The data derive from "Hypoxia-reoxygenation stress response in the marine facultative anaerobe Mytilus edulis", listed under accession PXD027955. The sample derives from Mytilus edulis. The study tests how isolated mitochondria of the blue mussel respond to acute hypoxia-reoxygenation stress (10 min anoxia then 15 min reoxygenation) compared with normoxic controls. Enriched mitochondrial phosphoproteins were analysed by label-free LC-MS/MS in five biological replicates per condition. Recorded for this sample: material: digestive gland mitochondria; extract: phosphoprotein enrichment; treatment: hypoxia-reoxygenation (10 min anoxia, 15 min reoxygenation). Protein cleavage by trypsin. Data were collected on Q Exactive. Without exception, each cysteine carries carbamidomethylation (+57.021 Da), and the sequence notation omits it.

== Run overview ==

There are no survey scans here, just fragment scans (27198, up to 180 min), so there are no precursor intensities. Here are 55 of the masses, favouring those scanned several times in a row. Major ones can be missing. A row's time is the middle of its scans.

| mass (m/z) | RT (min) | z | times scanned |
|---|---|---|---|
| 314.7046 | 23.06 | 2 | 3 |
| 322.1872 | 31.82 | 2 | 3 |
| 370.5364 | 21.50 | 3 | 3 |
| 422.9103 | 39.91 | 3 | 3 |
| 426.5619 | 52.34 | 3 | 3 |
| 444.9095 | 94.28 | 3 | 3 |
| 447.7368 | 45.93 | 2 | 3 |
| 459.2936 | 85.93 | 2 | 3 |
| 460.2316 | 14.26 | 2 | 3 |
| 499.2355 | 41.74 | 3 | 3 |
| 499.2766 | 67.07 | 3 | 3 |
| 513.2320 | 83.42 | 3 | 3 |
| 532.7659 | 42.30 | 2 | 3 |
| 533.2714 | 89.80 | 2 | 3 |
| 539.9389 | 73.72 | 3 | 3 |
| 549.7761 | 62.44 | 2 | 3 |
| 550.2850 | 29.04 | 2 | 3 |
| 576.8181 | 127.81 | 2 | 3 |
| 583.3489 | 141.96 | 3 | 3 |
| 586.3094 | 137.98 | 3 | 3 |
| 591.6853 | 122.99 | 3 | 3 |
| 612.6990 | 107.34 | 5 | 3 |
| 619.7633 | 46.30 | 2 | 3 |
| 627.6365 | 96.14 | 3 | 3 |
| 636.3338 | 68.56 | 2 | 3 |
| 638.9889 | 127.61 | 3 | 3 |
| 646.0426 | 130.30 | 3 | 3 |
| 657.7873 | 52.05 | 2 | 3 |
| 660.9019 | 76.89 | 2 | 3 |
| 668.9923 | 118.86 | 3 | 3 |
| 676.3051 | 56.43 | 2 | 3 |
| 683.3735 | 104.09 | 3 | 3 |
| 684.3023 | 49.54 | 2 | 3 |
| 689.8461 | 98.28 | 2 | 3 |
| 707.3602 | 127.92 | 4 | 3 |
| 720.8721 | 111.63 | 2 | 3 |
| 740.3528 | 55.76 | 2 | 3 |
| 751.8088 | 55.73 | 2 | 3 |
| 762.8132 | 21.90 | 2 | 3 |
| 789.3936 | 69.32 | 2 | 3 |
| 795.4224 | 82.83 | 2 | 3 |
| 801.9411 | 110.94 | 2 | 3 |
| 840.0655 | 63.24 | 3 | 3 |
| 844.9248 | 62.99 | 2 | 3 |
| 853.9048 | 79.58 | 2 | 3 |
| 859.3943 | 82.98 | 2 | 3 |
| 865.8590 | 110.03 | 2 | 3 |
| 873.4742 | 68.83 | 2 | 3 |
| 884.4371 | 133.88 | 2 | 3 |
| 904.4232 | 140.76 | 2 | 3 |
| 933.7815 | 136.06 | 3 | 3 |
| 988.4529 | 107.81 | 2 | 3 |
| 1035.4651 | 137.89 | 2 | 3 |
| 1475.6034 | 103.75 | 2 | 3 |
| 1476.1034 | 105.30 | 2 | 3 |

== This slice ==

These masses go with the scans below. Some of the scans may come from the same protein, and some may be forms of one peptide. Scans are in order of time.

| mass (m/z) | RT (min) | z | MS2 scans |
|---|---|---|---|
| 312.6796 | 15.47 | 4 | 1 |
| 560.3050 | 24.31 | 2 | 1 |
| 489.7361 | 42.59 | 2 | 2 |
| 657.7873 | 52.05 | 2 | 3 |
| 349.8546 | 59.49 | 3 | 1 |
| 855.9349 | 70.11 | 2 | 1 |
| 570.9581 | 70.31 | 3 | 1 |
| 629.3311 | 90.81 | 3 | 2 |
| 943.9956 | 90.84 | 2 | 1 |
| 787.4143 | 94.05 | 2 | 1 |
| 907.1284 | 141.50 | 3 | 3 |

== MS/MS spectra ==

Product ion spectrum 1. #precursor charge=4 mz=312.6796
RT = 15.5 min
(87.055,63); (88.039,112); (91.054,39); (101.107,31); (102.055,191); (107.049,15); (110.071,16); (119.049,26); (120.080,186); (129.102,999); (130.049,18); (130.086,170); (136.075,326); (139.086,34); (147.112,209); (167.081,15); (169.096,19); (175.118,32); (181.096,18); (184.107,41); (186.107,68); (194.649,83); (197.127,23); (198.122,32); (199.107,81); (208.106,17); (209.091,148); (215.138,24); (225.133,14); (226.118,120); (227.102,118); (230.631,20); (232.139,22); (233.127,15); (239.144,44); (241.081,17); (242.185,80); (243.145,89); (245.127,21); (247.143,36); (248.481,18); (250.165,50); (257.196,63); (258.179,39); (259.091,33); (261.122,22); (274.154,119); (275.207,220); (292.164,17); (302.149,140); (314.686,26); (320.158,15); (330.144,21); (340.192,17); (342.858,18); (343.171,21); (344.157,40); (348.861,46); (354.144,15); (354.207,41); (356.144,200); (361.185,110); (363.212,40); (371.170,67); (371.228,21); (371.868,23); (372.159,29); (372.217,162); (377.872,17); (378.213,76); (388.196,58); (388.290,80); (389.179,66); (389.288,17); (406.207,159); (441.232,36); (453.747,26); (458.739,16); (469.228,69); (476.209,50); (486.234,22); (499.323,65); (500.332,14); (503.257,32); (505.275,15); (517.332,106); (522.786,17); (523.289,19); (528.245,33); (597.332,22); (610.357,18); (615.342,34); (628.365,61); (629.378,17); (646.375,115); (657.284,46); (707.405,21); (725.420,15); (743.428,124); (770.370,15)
Interpretation: VNKYPEEIKK
Assignment confidence: very strong
Source protein: ATPeF0D (MEDL_6716, A0A8S3Q7P2)
Labelled peaks:
| m/z | ion |
|---|---|
| 147.112 | y(1) |
| 275.207 | y(2) |
| 388.290 | y(3) |
| 194.649 | y(3)^2+ |
| 517.332 | y(4) |
| 646.375 | y(5) |
| 743.428 | y(6) |
| 372.217 | y(6)^2+ |
| 248.481 | y(6)^3+ |
| 453.747 | y(7)^2+ |
| 505.275 | b(4) |
| 129.102 | y(1)-H2O |
| 130.086 | y(1)-NH3 |
| 257.196 | y(2)-H2O |
| 258.179 | y(2)-NH3 |
| 499.323 | y(4)-H2O |
| 250.165 | y(4)-H2O^2+ |
| 628.365 | y(5)-H2O |
| 314.686 | y(5)-H2O^2+ |
| 725.420 | y(6)-H2O |
| 363.212 | y(6)-H2O^2+ |
| 356.144 | internal-PEE |
| 371.228 | internal-EIK |
| 406.207 | internal-NKY |
| 469.228 | internal-PEEI |
| 503.257 | internal-NKYP |
| 87.055 | Imm-N |
| 101.107 | Imm-K |
| 102.055 | Imm-E |
| 136.075 | Imm-Y |

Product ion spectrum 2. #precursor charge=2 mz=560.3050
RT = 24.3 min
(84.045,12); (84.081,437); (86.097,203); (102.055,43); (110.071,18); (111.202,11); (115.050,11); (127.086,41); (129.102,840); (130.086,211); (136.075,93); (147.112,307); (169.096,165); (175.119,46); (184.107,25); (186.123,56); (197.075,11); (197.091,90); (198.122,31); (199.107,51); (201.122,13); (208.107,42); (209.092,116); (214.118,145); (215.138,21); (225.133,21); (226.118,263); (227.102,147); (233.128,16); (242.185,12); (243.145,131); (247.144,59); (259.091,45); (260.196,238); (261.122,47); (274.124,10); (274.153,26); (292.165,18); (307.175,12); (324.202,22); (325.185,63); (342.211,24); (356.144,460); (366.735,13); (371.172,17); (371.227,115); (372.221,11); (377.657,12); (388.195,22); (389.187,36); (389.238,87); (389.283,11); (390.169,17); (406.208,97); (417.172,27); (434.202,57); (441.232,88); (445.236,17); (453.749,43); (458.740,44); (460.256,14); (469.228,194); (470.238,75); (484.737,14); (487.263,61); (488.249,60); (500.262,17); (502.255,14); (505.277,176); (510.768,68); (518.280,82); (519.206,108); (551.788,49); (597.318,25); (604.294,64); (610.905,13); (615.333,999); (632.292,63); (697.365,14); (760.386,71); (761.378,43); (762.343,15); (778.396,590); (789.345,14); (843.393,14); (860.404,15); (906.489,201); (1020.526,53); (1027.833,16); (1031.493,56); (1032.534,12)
Against scan 1, this peptide measures about 128.09 Da lighter. Shared peaks include that scan's b(4) and y(1). Shifted by that mass: that scan's y(3) to 260.196 (y(2) here), y(4) to 389.238 (y(3) here), y(5) to 518.280 (y(4) here), y(6) to 615.333 (y(5) here).
Interpretation: VNKYPEEIK
Assignment confidence: very strong
Source protein: ATPeF0D (MEDL_6716, A0A8S3Q7P2)
Labelled peaks:
| m/z | ion |
|---|---|
| 147.112 | y(1) |
| 260.196 | y(2) |
| 389.238 | y(3) |
| 518.280 | y(4) |
| 615.333 | y(5) |
| 778.396 | y(6) |
| 906.489 | y(7) |
| 453.749 | y(7)^2+ |
| 1020.526 | y(8) |
| 510.768 | y(8)^2+ |
| 214.118 | b(2) |
| 342.211 | b(3) |
| 505.277 | b(4) |
| 860.404 | b(7) |
| 129.102 | y(1)-H2O |
| 130.086 | y(1)-NH3 |
| 242.185 | y(2)-H2O |
| 371.227 | y(3)-H2O |
| 597.318 | y(5)-H2O |
| 760.386 | y(6)-H2O |
| 445.236 | y(7)-NH3^2+ |
| 502.255 | y(8)-NH3^2+ |
| 197.091 | b(2)-NH3 |
| 324.202 | b(3)-H2O |
| 325.185 | b(3)-NH3 |
| 488.249 | b(4)-NH3 |
| 843.393 | b(7)-NH3 |
| 186.123 | a(2) |
| 551.788 | p-NH3^2+ |
| 199.107 | internal-PE-CO |
| 209.092 | internal-PE-H2O |
| 227.102 | internal-PE |
| 233.128 | internal-YP-CO |
| 243.145 | internal-NK |
| 259.091 | internal-EE |
| 261.122 | internal-YP |
| 292.165 | internal-KY |
| 356.144 | internal-PEE |
| 406.208 | internal-NKY |
| 469.228 | internal-PEEI |
| 519.206 | internal-YPEE |
| 84.045 | Imm-E-H2O |
| 84.081 | Imm-K-NH3 |
| 86.097 | Imm-L/I |
| 102.055 | Imm-E |
| 136.075 | Imm-Y |

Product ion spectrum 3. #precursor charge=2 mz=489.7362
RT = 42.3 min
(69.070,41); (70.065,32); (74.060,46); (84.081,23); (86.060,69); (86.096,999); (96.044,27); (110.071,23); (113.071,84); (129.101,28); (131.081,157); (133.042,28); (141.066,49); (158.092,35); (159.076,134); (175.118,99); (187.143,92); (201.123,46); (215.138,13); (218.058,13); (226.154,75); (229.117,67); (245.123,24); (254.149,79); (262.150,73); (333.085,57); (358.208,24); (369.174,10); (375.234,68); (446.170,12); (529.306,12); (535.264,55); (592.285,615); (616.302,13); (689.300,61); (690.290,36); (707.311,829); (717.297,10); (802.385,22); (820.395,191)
Interpretation: GTIDGCLSR
Assignment confidence: very strong
Source protein: ATPeF0D (MEDL_6716, A0A8S3Q7P2)
Labelled peaks:
| m/z | ion |
|---|---|
| 175.118 | y(1) |
| 262.150 | y(2) |
| 375.234 | y(3) |
| 535.264 | y(4) |
| 592.285 | y(5) |
| 707.311 | y(6) |
| 820.395 | y(7) |
| 159.076 | b(2) |
| 158.092 | y(1)-NH3 |
| 245.123 | y(2)-NH3 |
| 358.208 | y(3)-NH3 |
| 689.300 | y(6)-H2O |
| 690.290 | y(6)-NH3 |
| 802.385 | y(7)-H2O |
| 141.066 | b(2)-H2O |
| 254.149 | b(3)-H2O |
| 369.174 | b(4)-H2O |
| 131.081 | a(2) |
| 187.143 | internal-TI-CO |
| 201.123 | internal-LS |
| 215.138 | internal-TI |
| 218.058 | internal-GC |
| 229.117 | internal-ID |
| 333.085 | internal-DGC |
| 446.170 | internal-IDGC |
| 74.060 | Imm-T |
| 86.096 | Imm-L/I |
| 133.042 | Imm-C(cam) |

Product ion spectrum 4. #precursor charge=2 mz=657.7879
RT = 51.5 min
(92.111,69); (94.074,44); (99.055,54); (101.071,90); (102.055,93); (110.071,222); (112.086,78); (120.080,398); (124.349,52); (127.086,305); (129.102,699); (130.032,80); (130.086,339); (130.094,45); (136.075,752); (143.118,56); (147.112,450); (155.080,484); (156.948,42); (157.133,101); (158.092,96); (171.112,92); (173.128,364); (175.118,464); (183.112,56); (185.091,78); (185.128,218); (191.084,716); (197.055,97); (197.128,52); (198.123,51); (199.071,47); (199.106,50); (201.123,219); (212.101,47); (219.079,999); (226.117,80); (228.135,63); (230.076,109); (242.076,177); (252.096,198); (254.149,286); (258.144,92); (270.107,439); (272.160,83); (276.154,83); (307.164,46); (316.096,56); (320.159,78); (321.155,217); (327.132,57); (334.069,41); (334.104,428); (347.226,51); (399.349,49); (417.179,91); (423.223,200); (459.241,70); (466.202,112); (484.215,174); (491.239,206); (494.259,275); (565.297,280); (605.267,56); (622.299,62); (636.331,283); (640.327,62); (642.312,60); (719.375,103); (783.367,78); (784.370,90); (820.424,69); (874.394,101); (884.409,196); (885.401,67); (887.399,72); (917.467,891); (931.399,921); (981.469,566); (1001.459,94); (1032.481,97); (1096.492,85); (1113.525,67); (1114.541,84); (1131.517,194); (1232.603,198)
Interpretation: M[Oxidation]ADPTM[Oxidation]AAAFEK
Assignment confidence: very strong
Source protein: ATPeF0D (MEDL_6716, A0A8S3Q7P2)
Labelled peaks:
| m/z | ion |
|---|---|
| 147.112 | y(1) |
| 276.154 | y(2) |
| 423.223 | y(3) |
| 494.259 | y(4) |
| 565.297 | y(5) |
| 636.331 | y(6) |
| 783.367 | y(7) |
| 884.409 | y(8) |
| 981.469 | y(9) |
| 491.239 | y(9)^2+ |
| 1096.492 | y(10) |
| 219.079 | b(2) |
| 334.104 | b(3) |
| 129.102 | y(1)-H2O |
| 130.086 | y(1)-NH3 |
| 258.144 | y(2)-H2O |
| 917.467 | y(9)-CH4SO |
| 459.241 | y(9)-CH4SO^2+ |
| 155.080 | b(2)-CH4SO |
| 270.107 | b(3)-CH4SO |
| 316.096 | b(3)-H2O |
| 191.084 | a(2) |
| 417.179 | internal-PTM[Oxidation]A |
| 102.055 | Imm-E |
| 120.080 | Imm-F |

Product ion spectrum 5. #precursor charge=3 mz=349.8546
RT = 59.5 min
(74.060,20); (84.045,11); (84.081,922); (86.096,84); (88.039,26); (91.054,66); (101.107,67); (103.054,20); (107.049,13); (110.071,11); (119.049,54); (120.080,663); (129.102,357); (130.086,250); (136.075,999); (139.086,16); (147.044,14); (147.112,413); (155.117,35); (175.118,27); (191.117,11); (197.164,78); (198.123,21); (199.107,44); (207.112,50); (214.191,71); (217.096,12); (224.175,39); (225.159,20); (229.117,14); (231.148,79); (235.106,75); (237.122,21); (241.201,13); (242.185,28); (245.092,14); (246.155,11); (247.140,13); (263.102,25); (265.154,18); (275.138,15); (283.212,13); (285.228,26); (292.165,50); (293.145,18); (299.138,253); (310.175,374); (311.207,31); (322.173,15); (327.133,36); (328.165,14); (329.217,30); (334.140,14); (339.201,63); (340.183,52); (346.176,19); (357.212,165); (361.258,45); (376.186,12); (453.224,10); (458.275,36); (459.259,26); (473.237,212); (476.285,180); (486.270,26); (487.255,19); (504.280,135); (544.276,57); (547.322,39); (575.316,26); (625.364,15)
Interpretation: KIDFAYYK
Assignment confidence: very strong
Source protein: ATPeF0D (MEDL_6716, A0A8S3Q7P2)
Labelled peaks:
| m/z | ion |
|---|---|
| 147.112 | y(1) |
| 74.060 | y(1)^2+ |
| 310.175 | y(2) |
| 473.237 | y(3) |
| 237.122 | y(3)^2+ |
| 544.276 | y(4) |
| 346.176 | y(5)^2+ |
| 242.185 | b(2) |
| 357.212 | b(3) |
| 504.280 | b(4) |
| 575.316 | b(5) |
| 129.102 | y(1)-H2O |
| 130.086 | y(1)-NH3 |
| 292.165 | y(2)-H2O |
| 293.145 | y(2)-NH3 |
| 224.175 | b(2)-H2O |
| 225.159 | b(2)-NH3 |
| 339.201 | b(3)-H2O |
| 340.183 | b(3)-NH3 |
| 486.270 | b(4)-H2O |
| 487.255 | b(4)-NH3 |
| 101.107 | a(1) |
| 214.191 | a(2) |
| 329.217 | a(3) |
| 476.285 | a(4) |
| 547.322 | a(5) |
| 207.112 | internal-AY-CO |
| 229.117 | internal-ID |
| 235.106 | internal-AY |
| 263.102 | internal-DF |
| 299.138 | internal-YY-CO |
| 327.133 | internal-YY |
| 334.140 | internal-DFA |
| 376.186 | internal-IDF |
| 84.081 | Imm-K-NH3 |
| 86.096 | Imm-L/I |
| 88.039 | Imm-D |
| 120.080 | Imm-F |
| 136.075 | Imm-Y |

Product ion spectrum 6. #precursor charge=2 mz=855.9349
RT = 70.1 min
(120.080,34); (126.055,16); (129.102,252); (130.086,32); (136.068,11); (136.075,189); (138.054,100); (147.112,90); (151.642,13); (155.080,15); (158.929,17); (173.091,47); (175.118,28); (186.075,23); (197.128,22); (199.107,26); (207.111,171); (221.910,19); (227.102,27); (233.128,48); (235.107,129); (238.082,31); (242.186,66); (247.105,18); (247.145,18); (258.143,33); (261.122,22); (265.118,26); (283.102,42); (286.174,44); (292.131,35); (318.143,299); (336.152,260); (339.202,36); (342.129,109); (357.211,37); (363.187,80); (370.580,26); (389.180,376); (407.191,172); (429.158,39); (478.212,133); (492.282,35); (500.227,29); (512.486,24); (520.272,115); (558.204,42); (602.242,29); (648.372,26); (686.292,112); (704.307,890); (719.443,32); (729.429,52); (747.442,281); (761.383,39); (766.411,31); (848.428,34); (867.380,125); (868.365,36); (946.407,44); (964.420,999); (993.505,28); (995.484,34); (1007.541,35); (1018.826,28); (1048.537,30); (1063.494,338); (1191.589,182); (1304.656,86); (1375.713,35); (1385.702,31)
Interpretation: AYTALKVPYPEDSEK
Assignment confidence: very strong
Source protein: ATPeF0D (MEDL_6716, A0A8S3Q7P2)
Labelled peaks:
| m/z | ion |
|---|---|
| 147.112 | y(1) |
| 363.187 | y(3) |
| 478.212 | y(4) |
| 704.307 | y(6) |
| 867.380 | y(7) |
| 964.420 | y(8) |
| 1063.494 | y(9) |
| 1191.589 | y(10) |
| 1304.656 | y(11) |
| 1375.713 | y(12) |
| 235.107 | b(2) |
| 336.152 | b(3) |
| 407.191 | b(4) |
| 520.272 | b(5) |
| 648.372 | b(6) |
| 747.442 | b(7) |
| 1007.541 | b(9) |
| 129.102 | y(1)-H2O |
| 130.086 | y(1)-NH3 |
| 258.143 | y(2)-H2O |
| 686.292 | y(6)-H2O |
| 946.407 | y(8)-H2O |
| 318.143 | b(3)-H2O |
| 389.180 | b(4)-H2O |
| 729.429 | b(7)-H2O |
| 207.111 | a(2) |
| 492.282 | a(5) |
| 719.443 | a(7) |
| 155.080 | internal-TA-H2O |
| 173.091 | internal-TA |
| 197.128 | internal-VP |
| 199.107 | internal-PE-CO |
| 227.102 | internal-PE |
| 233.128 | internal-PY-CO |
| 242.186 | internal-LK |
| 247.105 | internal-YT-H2O |
| 261.122 | internal-PY |
| 265.118 | internal-YT |
| 286.174 | internal-TAL |
| 342.129 | internal-PED |
| 429.158 | internal-PEDS |
| 558.204 | internal-PEDSE |
| 602.242 | internal-PYPED |
| 136.075 | Imm-Y |

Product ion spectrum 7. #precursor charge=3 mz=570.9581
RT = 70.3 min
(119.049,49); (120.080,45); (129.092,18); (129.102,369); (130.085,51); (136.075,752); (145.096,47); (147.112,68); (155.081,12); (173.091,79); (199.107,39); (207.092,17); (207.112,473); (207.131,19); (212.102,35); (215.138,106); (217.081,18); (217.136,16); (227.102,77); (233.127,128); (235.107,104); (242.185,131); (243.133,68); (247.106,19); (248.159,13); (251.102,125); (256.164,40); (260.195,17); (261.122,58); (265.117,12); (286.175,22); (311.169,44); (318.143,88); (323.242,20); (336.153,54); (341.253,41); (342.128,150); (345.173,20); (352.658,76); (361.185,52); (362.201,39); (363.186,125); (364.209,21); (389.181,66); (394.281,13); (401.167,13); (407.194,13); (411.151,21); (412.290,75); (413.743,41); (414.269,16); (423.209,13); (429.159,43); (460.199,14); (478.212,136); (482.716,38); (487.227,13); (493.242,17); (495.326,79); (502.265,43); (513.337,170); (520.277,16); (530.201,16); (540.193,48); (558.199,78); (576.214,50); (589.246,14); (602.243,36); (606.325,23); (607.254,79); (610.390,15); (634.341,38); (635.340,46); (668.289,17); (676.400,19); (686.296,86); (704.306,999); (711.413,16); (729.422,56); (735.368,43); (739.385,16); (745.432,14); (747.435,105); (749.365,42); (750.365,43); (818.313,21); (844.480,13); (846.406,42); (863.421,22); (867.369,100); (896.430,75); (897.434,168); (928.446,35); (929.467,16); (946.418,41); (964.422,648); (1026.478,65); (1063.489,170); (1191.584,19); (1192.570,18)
The same neutral mass as scan 6, in a different charge state and at about the same time. Recurring here: that scan's y(1), y(3), y(4), y(6), y(7), y(8), y(9) and y(10).
Interpretation: AYTALKVPYPEDSEK
Assignment confidence: very strong
Source protein: ATPeF0D (MEDL_6716, A0A8S3Q7P2)
Labelled peaks:
| m/z | ion |
|---|---|
| 147.112 | y(1) |
| 363.186 | y(3) |
| 478.212 | y(4) |
| 607.254 | y(5) |
| 704.306 | y(6) |
| 352.658 | y(6)^2+ |
| 867.369 | y(7) |
| 964.422 | y(8) |
| 482.716 | y(8)^2+ |
| 1063.489 | y(9) |
| 1191.584 | y(10) |
| 235.107 | b(2) |
| 336.153 | b(3) |
| 407.194 | b(4) |
| 520.277 | b(5) |
| 747.435 | b(7) |
| 129.102 | y(1)-H2O |
| 130.085 | y(1)-NH3 |
| 345.173 | y(3)-H2O |
| 173.091 | y(3)-H2O^2+ |
| 460.199 | y(4)-H2O |
| 589.246 | y(5)-H2O |
| 686.296 | y(6)-H2O |
| 946.418 | y(8)-H2O |
| 318.143 | b(3)-H2O |
| 389.181 | b(4)-H2O |
| 502.265 | b(5)-H2O |
| 729.422 | b(7)-H2O |
| 413.743 | b(8)-H2O^2+ |
| 207.112 | a(2) |
| 199.107 | internal-PE-CO |
| 217.081 | internal-SE |
| 227.102 | internal-PE |
| 233.127 | internal-PY-CO |
| 242.185 | internal-LK |
| 247.106 | internal-YT-H2O |
| 261.122 | internal-PY |
| 265.117 | internal-YT |
| 286.175 | internal-TAL |
| 341.253 | internal-LKV |
| 342.128 | internal-PED |
| 412.290 | internal-ALKV |
| 414.269 | internal-TALK |
| 429.159 | internal-PEDS |
| 558.199 | internal-PEDSE |
| 602.243 | internal-PYPED |
| 136.075 | Imm-Y |

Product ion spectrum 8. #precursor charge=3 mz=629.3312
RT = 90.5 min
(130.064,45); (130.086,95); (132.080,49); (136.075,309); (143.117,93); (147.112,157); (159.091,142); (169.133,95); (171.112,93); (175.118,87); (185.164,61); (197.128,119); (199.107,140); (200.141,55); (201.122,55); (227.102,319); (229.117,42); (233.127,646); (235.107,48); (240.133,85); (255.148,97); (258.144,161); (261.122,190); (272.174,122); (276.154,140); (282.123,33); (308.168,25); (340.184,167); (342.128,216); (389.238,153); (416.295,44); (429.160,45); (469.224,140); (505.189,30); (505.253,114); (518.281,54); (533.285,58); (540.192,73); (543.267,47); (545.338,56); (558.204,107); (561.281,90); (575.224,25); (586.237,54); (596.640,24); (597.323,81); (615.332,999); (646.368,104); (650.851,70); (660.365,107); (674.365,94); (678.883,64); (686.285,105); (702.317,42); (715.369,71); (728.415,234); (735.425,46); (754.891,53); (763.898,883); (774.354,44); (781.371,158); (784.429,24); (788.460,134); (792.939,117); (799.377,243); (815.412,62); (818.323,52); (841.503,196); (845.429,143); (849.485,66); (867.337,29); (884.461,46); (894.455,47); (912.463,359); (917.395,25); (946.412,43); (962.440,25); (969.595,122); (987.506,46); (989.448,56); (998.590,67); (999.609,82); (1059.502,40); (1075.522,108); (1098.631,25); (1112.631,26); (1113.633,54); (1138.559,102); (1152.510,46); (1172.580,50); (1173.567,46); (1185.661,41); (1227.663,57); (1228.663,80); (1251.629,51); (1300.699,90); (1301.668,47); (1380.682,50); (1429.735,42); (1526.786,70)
Interpretation: VPYPEDSEKLIPEIEK
Assignment confidence: very strong
Source protein: ATPeF0D (MEDL_6716, A0A8S3Q7P2)
Labelled peaks:
| m/z | ion |
|---|---|
| 147.112 | y(1) |
| 276.154 | y(2) |
| 389.238 | y(3) |
| 518.281 | y(4) |
| 615.332 | y(5) |
| 308.168 | y(5)^2+ |
| 728.415 | y(6) |
| 841.503 | y(7) |
| 969.595 | y(8) |
| 1098.631 | y(9) |
| 1185.661 | y(10) |
| 1300.699 | y(11) |
| 650.851 | y(11)^2+ |
| 1429.735 | y(12) |
| 715.369 | y(12)^2+ |
| 1526.786 | y(13) |
| 763.898 | y(13)^2+ |
| 845.429 | y(14)^2+ |
| 197.128 | b(2) |
| 130.086 | y(1)-NH3 |
| 258.144 | y(2)-H2O |
| 597.323 | y(5)-H2O |
| 754.891 | y(13)-H2O^2+ |
| 169.133 | a(2) |
| 340.184 | internal-IPE |
| 342.128 | internal-PED |
| 429.160 | internal-PEDS |
| 469.224 | internal-PEIE |
| 505.189 | internal-YPED |
| 558.204 | internal-PEDSE |
| 136.075 | Imm-Y |

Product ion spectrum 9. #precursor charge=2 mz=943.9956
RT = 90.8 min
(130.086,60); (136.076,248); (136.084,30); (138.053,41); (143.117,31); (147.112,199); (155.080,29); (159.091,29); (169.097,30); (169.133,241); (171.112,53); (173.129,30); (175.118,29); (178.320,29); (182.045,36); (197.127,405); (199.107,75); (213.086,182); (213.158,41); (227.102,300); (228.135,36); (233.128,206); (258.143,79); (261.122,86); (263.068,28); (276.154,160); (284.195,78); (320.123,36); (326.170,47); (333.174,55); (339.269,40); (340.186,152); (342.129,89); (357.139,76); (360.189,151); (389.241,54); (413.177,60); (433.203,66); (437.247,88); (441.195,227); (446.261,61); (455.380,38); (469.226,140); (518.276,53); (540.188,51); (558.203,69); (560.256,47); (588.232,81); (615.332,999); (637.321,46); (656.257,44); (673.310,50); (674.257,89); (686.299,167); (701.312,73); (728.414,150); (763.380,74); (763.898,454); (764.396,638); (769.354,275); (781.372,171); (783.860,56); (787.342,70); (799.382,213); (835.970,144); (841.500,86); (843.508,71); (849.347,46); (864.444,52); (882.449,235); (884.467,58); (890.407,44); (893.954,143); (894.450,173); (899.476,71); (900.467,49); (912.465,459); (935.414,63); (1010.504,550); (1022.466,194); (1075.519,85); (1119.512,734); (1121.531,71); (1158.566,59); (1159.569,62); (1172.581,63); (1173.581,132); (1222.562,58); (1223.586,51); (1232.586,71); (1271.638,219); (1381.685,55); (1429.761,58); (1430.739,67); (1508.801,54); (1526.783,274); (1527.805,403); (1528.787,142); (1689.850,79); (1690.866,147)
Interpretation: VPYPEDSEKLIPEIEK picked at isotope +1
Assignment confidence: very strong
Source protein: ATPeF0D (MEDL_6716, A0A8S3Q7P2)
Labelled peaks:
| m/z | ion |
|---|---|
| 147.112 | y(1) |
| 276.154 | y(2) |
| 389.241 | y(3) |
| 518.276 | y(4) |
| 615.332 | y(5) |
| 728.414 | y(6) |
| 841.500 | y(7) |
| 1526.783 | y(13) |
| 763.898 | y(13)^2+ |
| 1689.850 | y(14) |
| 893.954 | y(15)^2+ |
| 197.127 | b(2) |
| 360.189 | b(3) |
| 701.312 | b(6) |
| 1158.566 | b(10) |
| 1271.638 | b(11) |
| 130.086 | y(1)-NH3 |
| 258.143 | y(2)-H2O |
| 169.133 | a(2) |
| 340.186 | internal-IPE |
| 342.129 | internal-PED |
| 469.226 | internal-PEIE |
| 558.203 | internal-PEDSE |
| 686.299 | internal-PEDSEK |
| 136.076 | Imm-Y |
| 764.396 | y(13)^2+ 13C |
| 894.450 | y(15)^2+ 13C |
| 1159.569 | b(10) 13C |
| 1690.866 | y(14) 13C |

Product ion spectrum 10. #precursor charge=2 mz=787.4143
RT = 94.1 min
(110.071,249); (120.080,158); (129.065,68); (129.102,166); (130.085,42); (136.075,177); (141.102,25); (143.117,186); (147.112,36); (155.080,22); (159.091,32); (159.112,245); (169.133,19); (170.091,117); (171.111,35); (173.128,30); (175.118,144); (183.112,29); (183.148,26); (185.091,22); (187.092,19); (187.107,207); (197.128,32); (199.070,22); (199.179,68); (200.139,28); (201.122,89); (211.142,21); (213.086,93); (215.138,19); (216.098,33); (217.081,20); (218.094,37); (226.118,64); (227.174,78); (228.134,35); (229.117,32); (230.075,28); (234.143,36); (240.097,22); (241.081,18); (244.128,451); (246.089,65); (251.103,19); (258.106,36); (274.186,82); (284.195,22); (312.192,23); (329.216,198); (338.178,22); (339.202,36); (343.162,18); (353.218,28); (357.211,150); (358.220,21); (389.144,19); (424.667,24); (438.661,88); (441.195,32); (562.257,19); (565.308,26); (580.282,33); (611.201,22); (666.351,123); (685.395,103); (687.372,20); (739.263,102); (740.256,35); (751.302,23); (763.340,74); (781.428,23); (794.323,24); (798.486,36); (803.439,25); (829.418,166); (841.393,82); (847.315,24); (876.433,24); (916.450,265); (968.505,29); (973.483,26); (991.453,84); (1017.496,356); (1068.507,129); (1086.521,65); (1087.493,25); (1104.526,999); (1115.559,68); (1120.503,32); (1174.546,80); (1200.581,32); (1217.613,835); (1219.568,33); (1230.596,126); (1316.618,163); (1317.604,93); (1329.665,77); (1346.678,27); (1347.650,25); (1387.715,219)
Interpretation: SVGILSTSYTNLYR
Assignment confidence: very strong
Source protein: DENN domain-containing protein 11 (MEDL_22394, A0A8S3RFP9)
Labelled peaks:
| m/z | ion |
|---|---|
| 175.118 | y(1) |
| 338.178 | y(2) |
| 565.308 | y(4) |
| 666.351 | y(5) |
| 829.418 | y(6) |
| 916.450 | y(7) |
| 1017.496 | y(8) |
| 1104.526 | y(9) |
| 1217.613 | y(10) |
| 1387.715 | y(12) |
| 187.107 | b(2) |
| 244.128 | b(3) |
| 357.211 | b(4) |
| 1086.521 | y(9)-H2O |
| 1087.493 | y(9)-NH3 |
| 1200.581 | y(10)-NH3 |
| 226.118 | b(3)-H2O |
| 339.202 | b(4)-H2O |
| 159.112 | a(2) |
| 329.216 | a(4) |
| 143.117 | internal-GI-CO |
| 171.111 | internal-GI |
| 173.128 | internal-LS-CO |
| 183.112 | internal-LS-H2O |
| 199.179 | internal-IL-CO |
| 200.139 | internal-NL-CO |
| 201.122 | internal-LS |
| 216.098 | internal-TN |
| 227.174 | internal-IL |
| 228.134 | internal-NL |
| 251.103 | internal-SY |
| 284.195 | internal-GIL |
| 136.075 | Imm-Y |

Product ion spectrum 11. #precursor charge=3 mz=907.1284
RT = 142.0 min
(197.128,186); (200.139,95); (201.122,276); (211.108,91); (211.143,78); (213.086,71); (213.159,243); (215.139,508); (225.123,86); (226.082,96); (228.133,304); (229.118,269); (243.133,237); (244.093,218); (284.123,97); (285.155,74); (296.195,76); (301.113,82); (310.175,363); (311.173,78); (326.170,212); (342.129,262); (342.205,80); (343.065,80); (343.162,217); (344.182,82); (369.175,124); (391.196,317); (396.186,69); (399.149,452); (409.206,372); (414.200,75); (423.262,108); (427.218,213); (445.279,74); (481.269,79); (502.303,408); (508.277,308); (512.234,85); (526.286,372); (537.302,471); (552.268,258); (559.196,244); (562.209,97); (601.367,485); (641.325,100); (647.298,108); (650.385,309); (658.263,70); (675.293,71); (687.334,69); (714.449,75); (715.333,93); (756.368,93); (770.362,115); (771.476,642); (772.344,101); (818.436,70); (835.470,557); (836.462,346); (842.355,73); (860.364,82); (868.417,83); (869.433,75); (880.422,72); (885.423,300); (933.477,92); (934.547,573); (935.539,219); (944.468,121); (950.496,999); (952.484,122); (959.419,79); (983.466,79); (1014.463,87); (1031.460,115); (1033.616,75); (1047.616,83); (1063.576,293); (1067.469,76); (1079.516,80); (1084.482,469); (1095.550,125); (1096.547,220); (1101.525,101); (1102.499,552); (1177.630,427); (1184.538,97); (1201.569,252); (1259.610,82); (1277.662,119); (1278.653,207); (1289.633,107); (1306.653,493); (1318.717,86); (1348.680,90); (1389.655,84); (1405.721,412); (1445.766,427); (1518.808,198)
Interpretation: ELTTVDEENAVIVENLDGQINLYK
Assignment confidence: very strong
Source protein: ATPeF0D (MEDL_6716, A0A8S3Q7P2)
Labelled peaks:
| m/z | ion |
|---|---|
| 310.175 | y(2) |
| 423.262 | y(3) |
| 537.302 | y(4) |
| 650.385 | y(5) |
| 835.470 | y(7) |
| 950.496 | y(8) |
| 1063.576 | y(9) |
| 1177.630 | y(10) |
| 1306.653 | y(11) |
| 1405.721 | y(12) |
| 1518.808 | y(13) |
| 243.133 | b(2) |
| 344.182 | b(3) |
| 1031.460 | b(9) |
| 1102.499 | b(10) |
| 1201.569 | b(11) |
| 818.436 | y(7)-NH3 |
| 933.477 | y(8)-NH3 |
| 1289.633 | y(11)-NH3 |
| 836.462 | y(15)-NH3^2+ |
| 1079.516 | y(19)-H2O^2+ |
| 225.123 | b(2)-H2O |
| 326.170 | b(3)-H2O |
| 427.218 | b(4)-H2O |
| 526.286 | b(5)-H2O |
| 641.325 | b(6)-H2O |
| 770.362 | b(7)-H2O |
| 1084.482 | b(10)-H2O |
| 1184.538 | b(11)-NH3 |
| 215.139 | a(2) |
| 200.139 | internal-NL-CO |
| 201.122 | internal-TV |
| 211.108 | internal-VE-H2O |
| 213.159 | internal-VI |
| 226.082 | internal-EN-H2O |
| 228.133 | internal-NL |
| 229.118 | internal-VE |
| 244.093 | internal-EN |
| 285.155 | internal-NAV |
| 301.113 | internal-DGQ |
| 342.205 | internal-IVE |
| 343.162 | internal-VEN |
| 391.196 | internal-NLY |
| 414.200 | internal-ENAV |

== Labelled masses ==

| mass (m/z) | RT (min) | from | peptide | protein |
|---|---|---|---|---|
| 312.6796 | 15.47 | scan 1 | VNKYPEEIKK | ATPeF0D (A0A8S3Q7P2) |
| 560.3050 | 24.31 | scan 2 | VNKYPEEIK | ATPeF0D (A0A8S3Q7P2) |
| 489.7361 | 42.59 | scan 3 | GTIDGCLSR | ATPeF0D (A0A8S3Q7P2) |
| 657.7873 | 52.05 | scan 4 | M[Oxidation]ADPTM[Oxidation]AAAFEK | ATPeF0D (A0A8S3Q7P2) |
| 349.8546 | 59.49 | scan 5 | KIDFAYYK | ATPeF0D (A0A8S3Q7P2) |
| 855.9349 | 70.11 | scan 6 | AYTALKVPYPEDSEK | ATPeF0D (A0A8S3Q7P2) |
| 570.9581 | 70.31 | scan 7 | AYTALKVPYPEDSEK | ATPeF0D (A0A8S3Q7P2) |
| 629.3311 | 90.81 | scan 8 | VPYPEDSEKLIPEIEK | ATPeF0D (A0A8S3Q7P2) |
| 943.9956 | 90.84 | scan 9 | VPYPEDSEKLIPEIEK picked at isotope +1 | ATPeF0D (A0A8S3Q7P2) |
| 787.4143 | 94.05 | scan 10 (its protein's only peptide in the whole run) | SVGILSTSYTNLYR | DENN domain-containing protein 11 (A0A8S3RFP9) (rests on one peptide) |
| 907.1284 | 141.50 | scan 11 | ELTTVDEENAVIVENLDGQINLYK | ATPeF0D (A0A8S3Q7P2) |

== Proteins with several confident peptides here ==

- Scans 1, 2, 3, 4, 5, 6, 7, 8, 9 and 11: 8 peptides of ATPeF0D (MEDL_6716, A0A8S3Q7P2). These scans cover residues 33-58 and 61-118 of its 177 residues.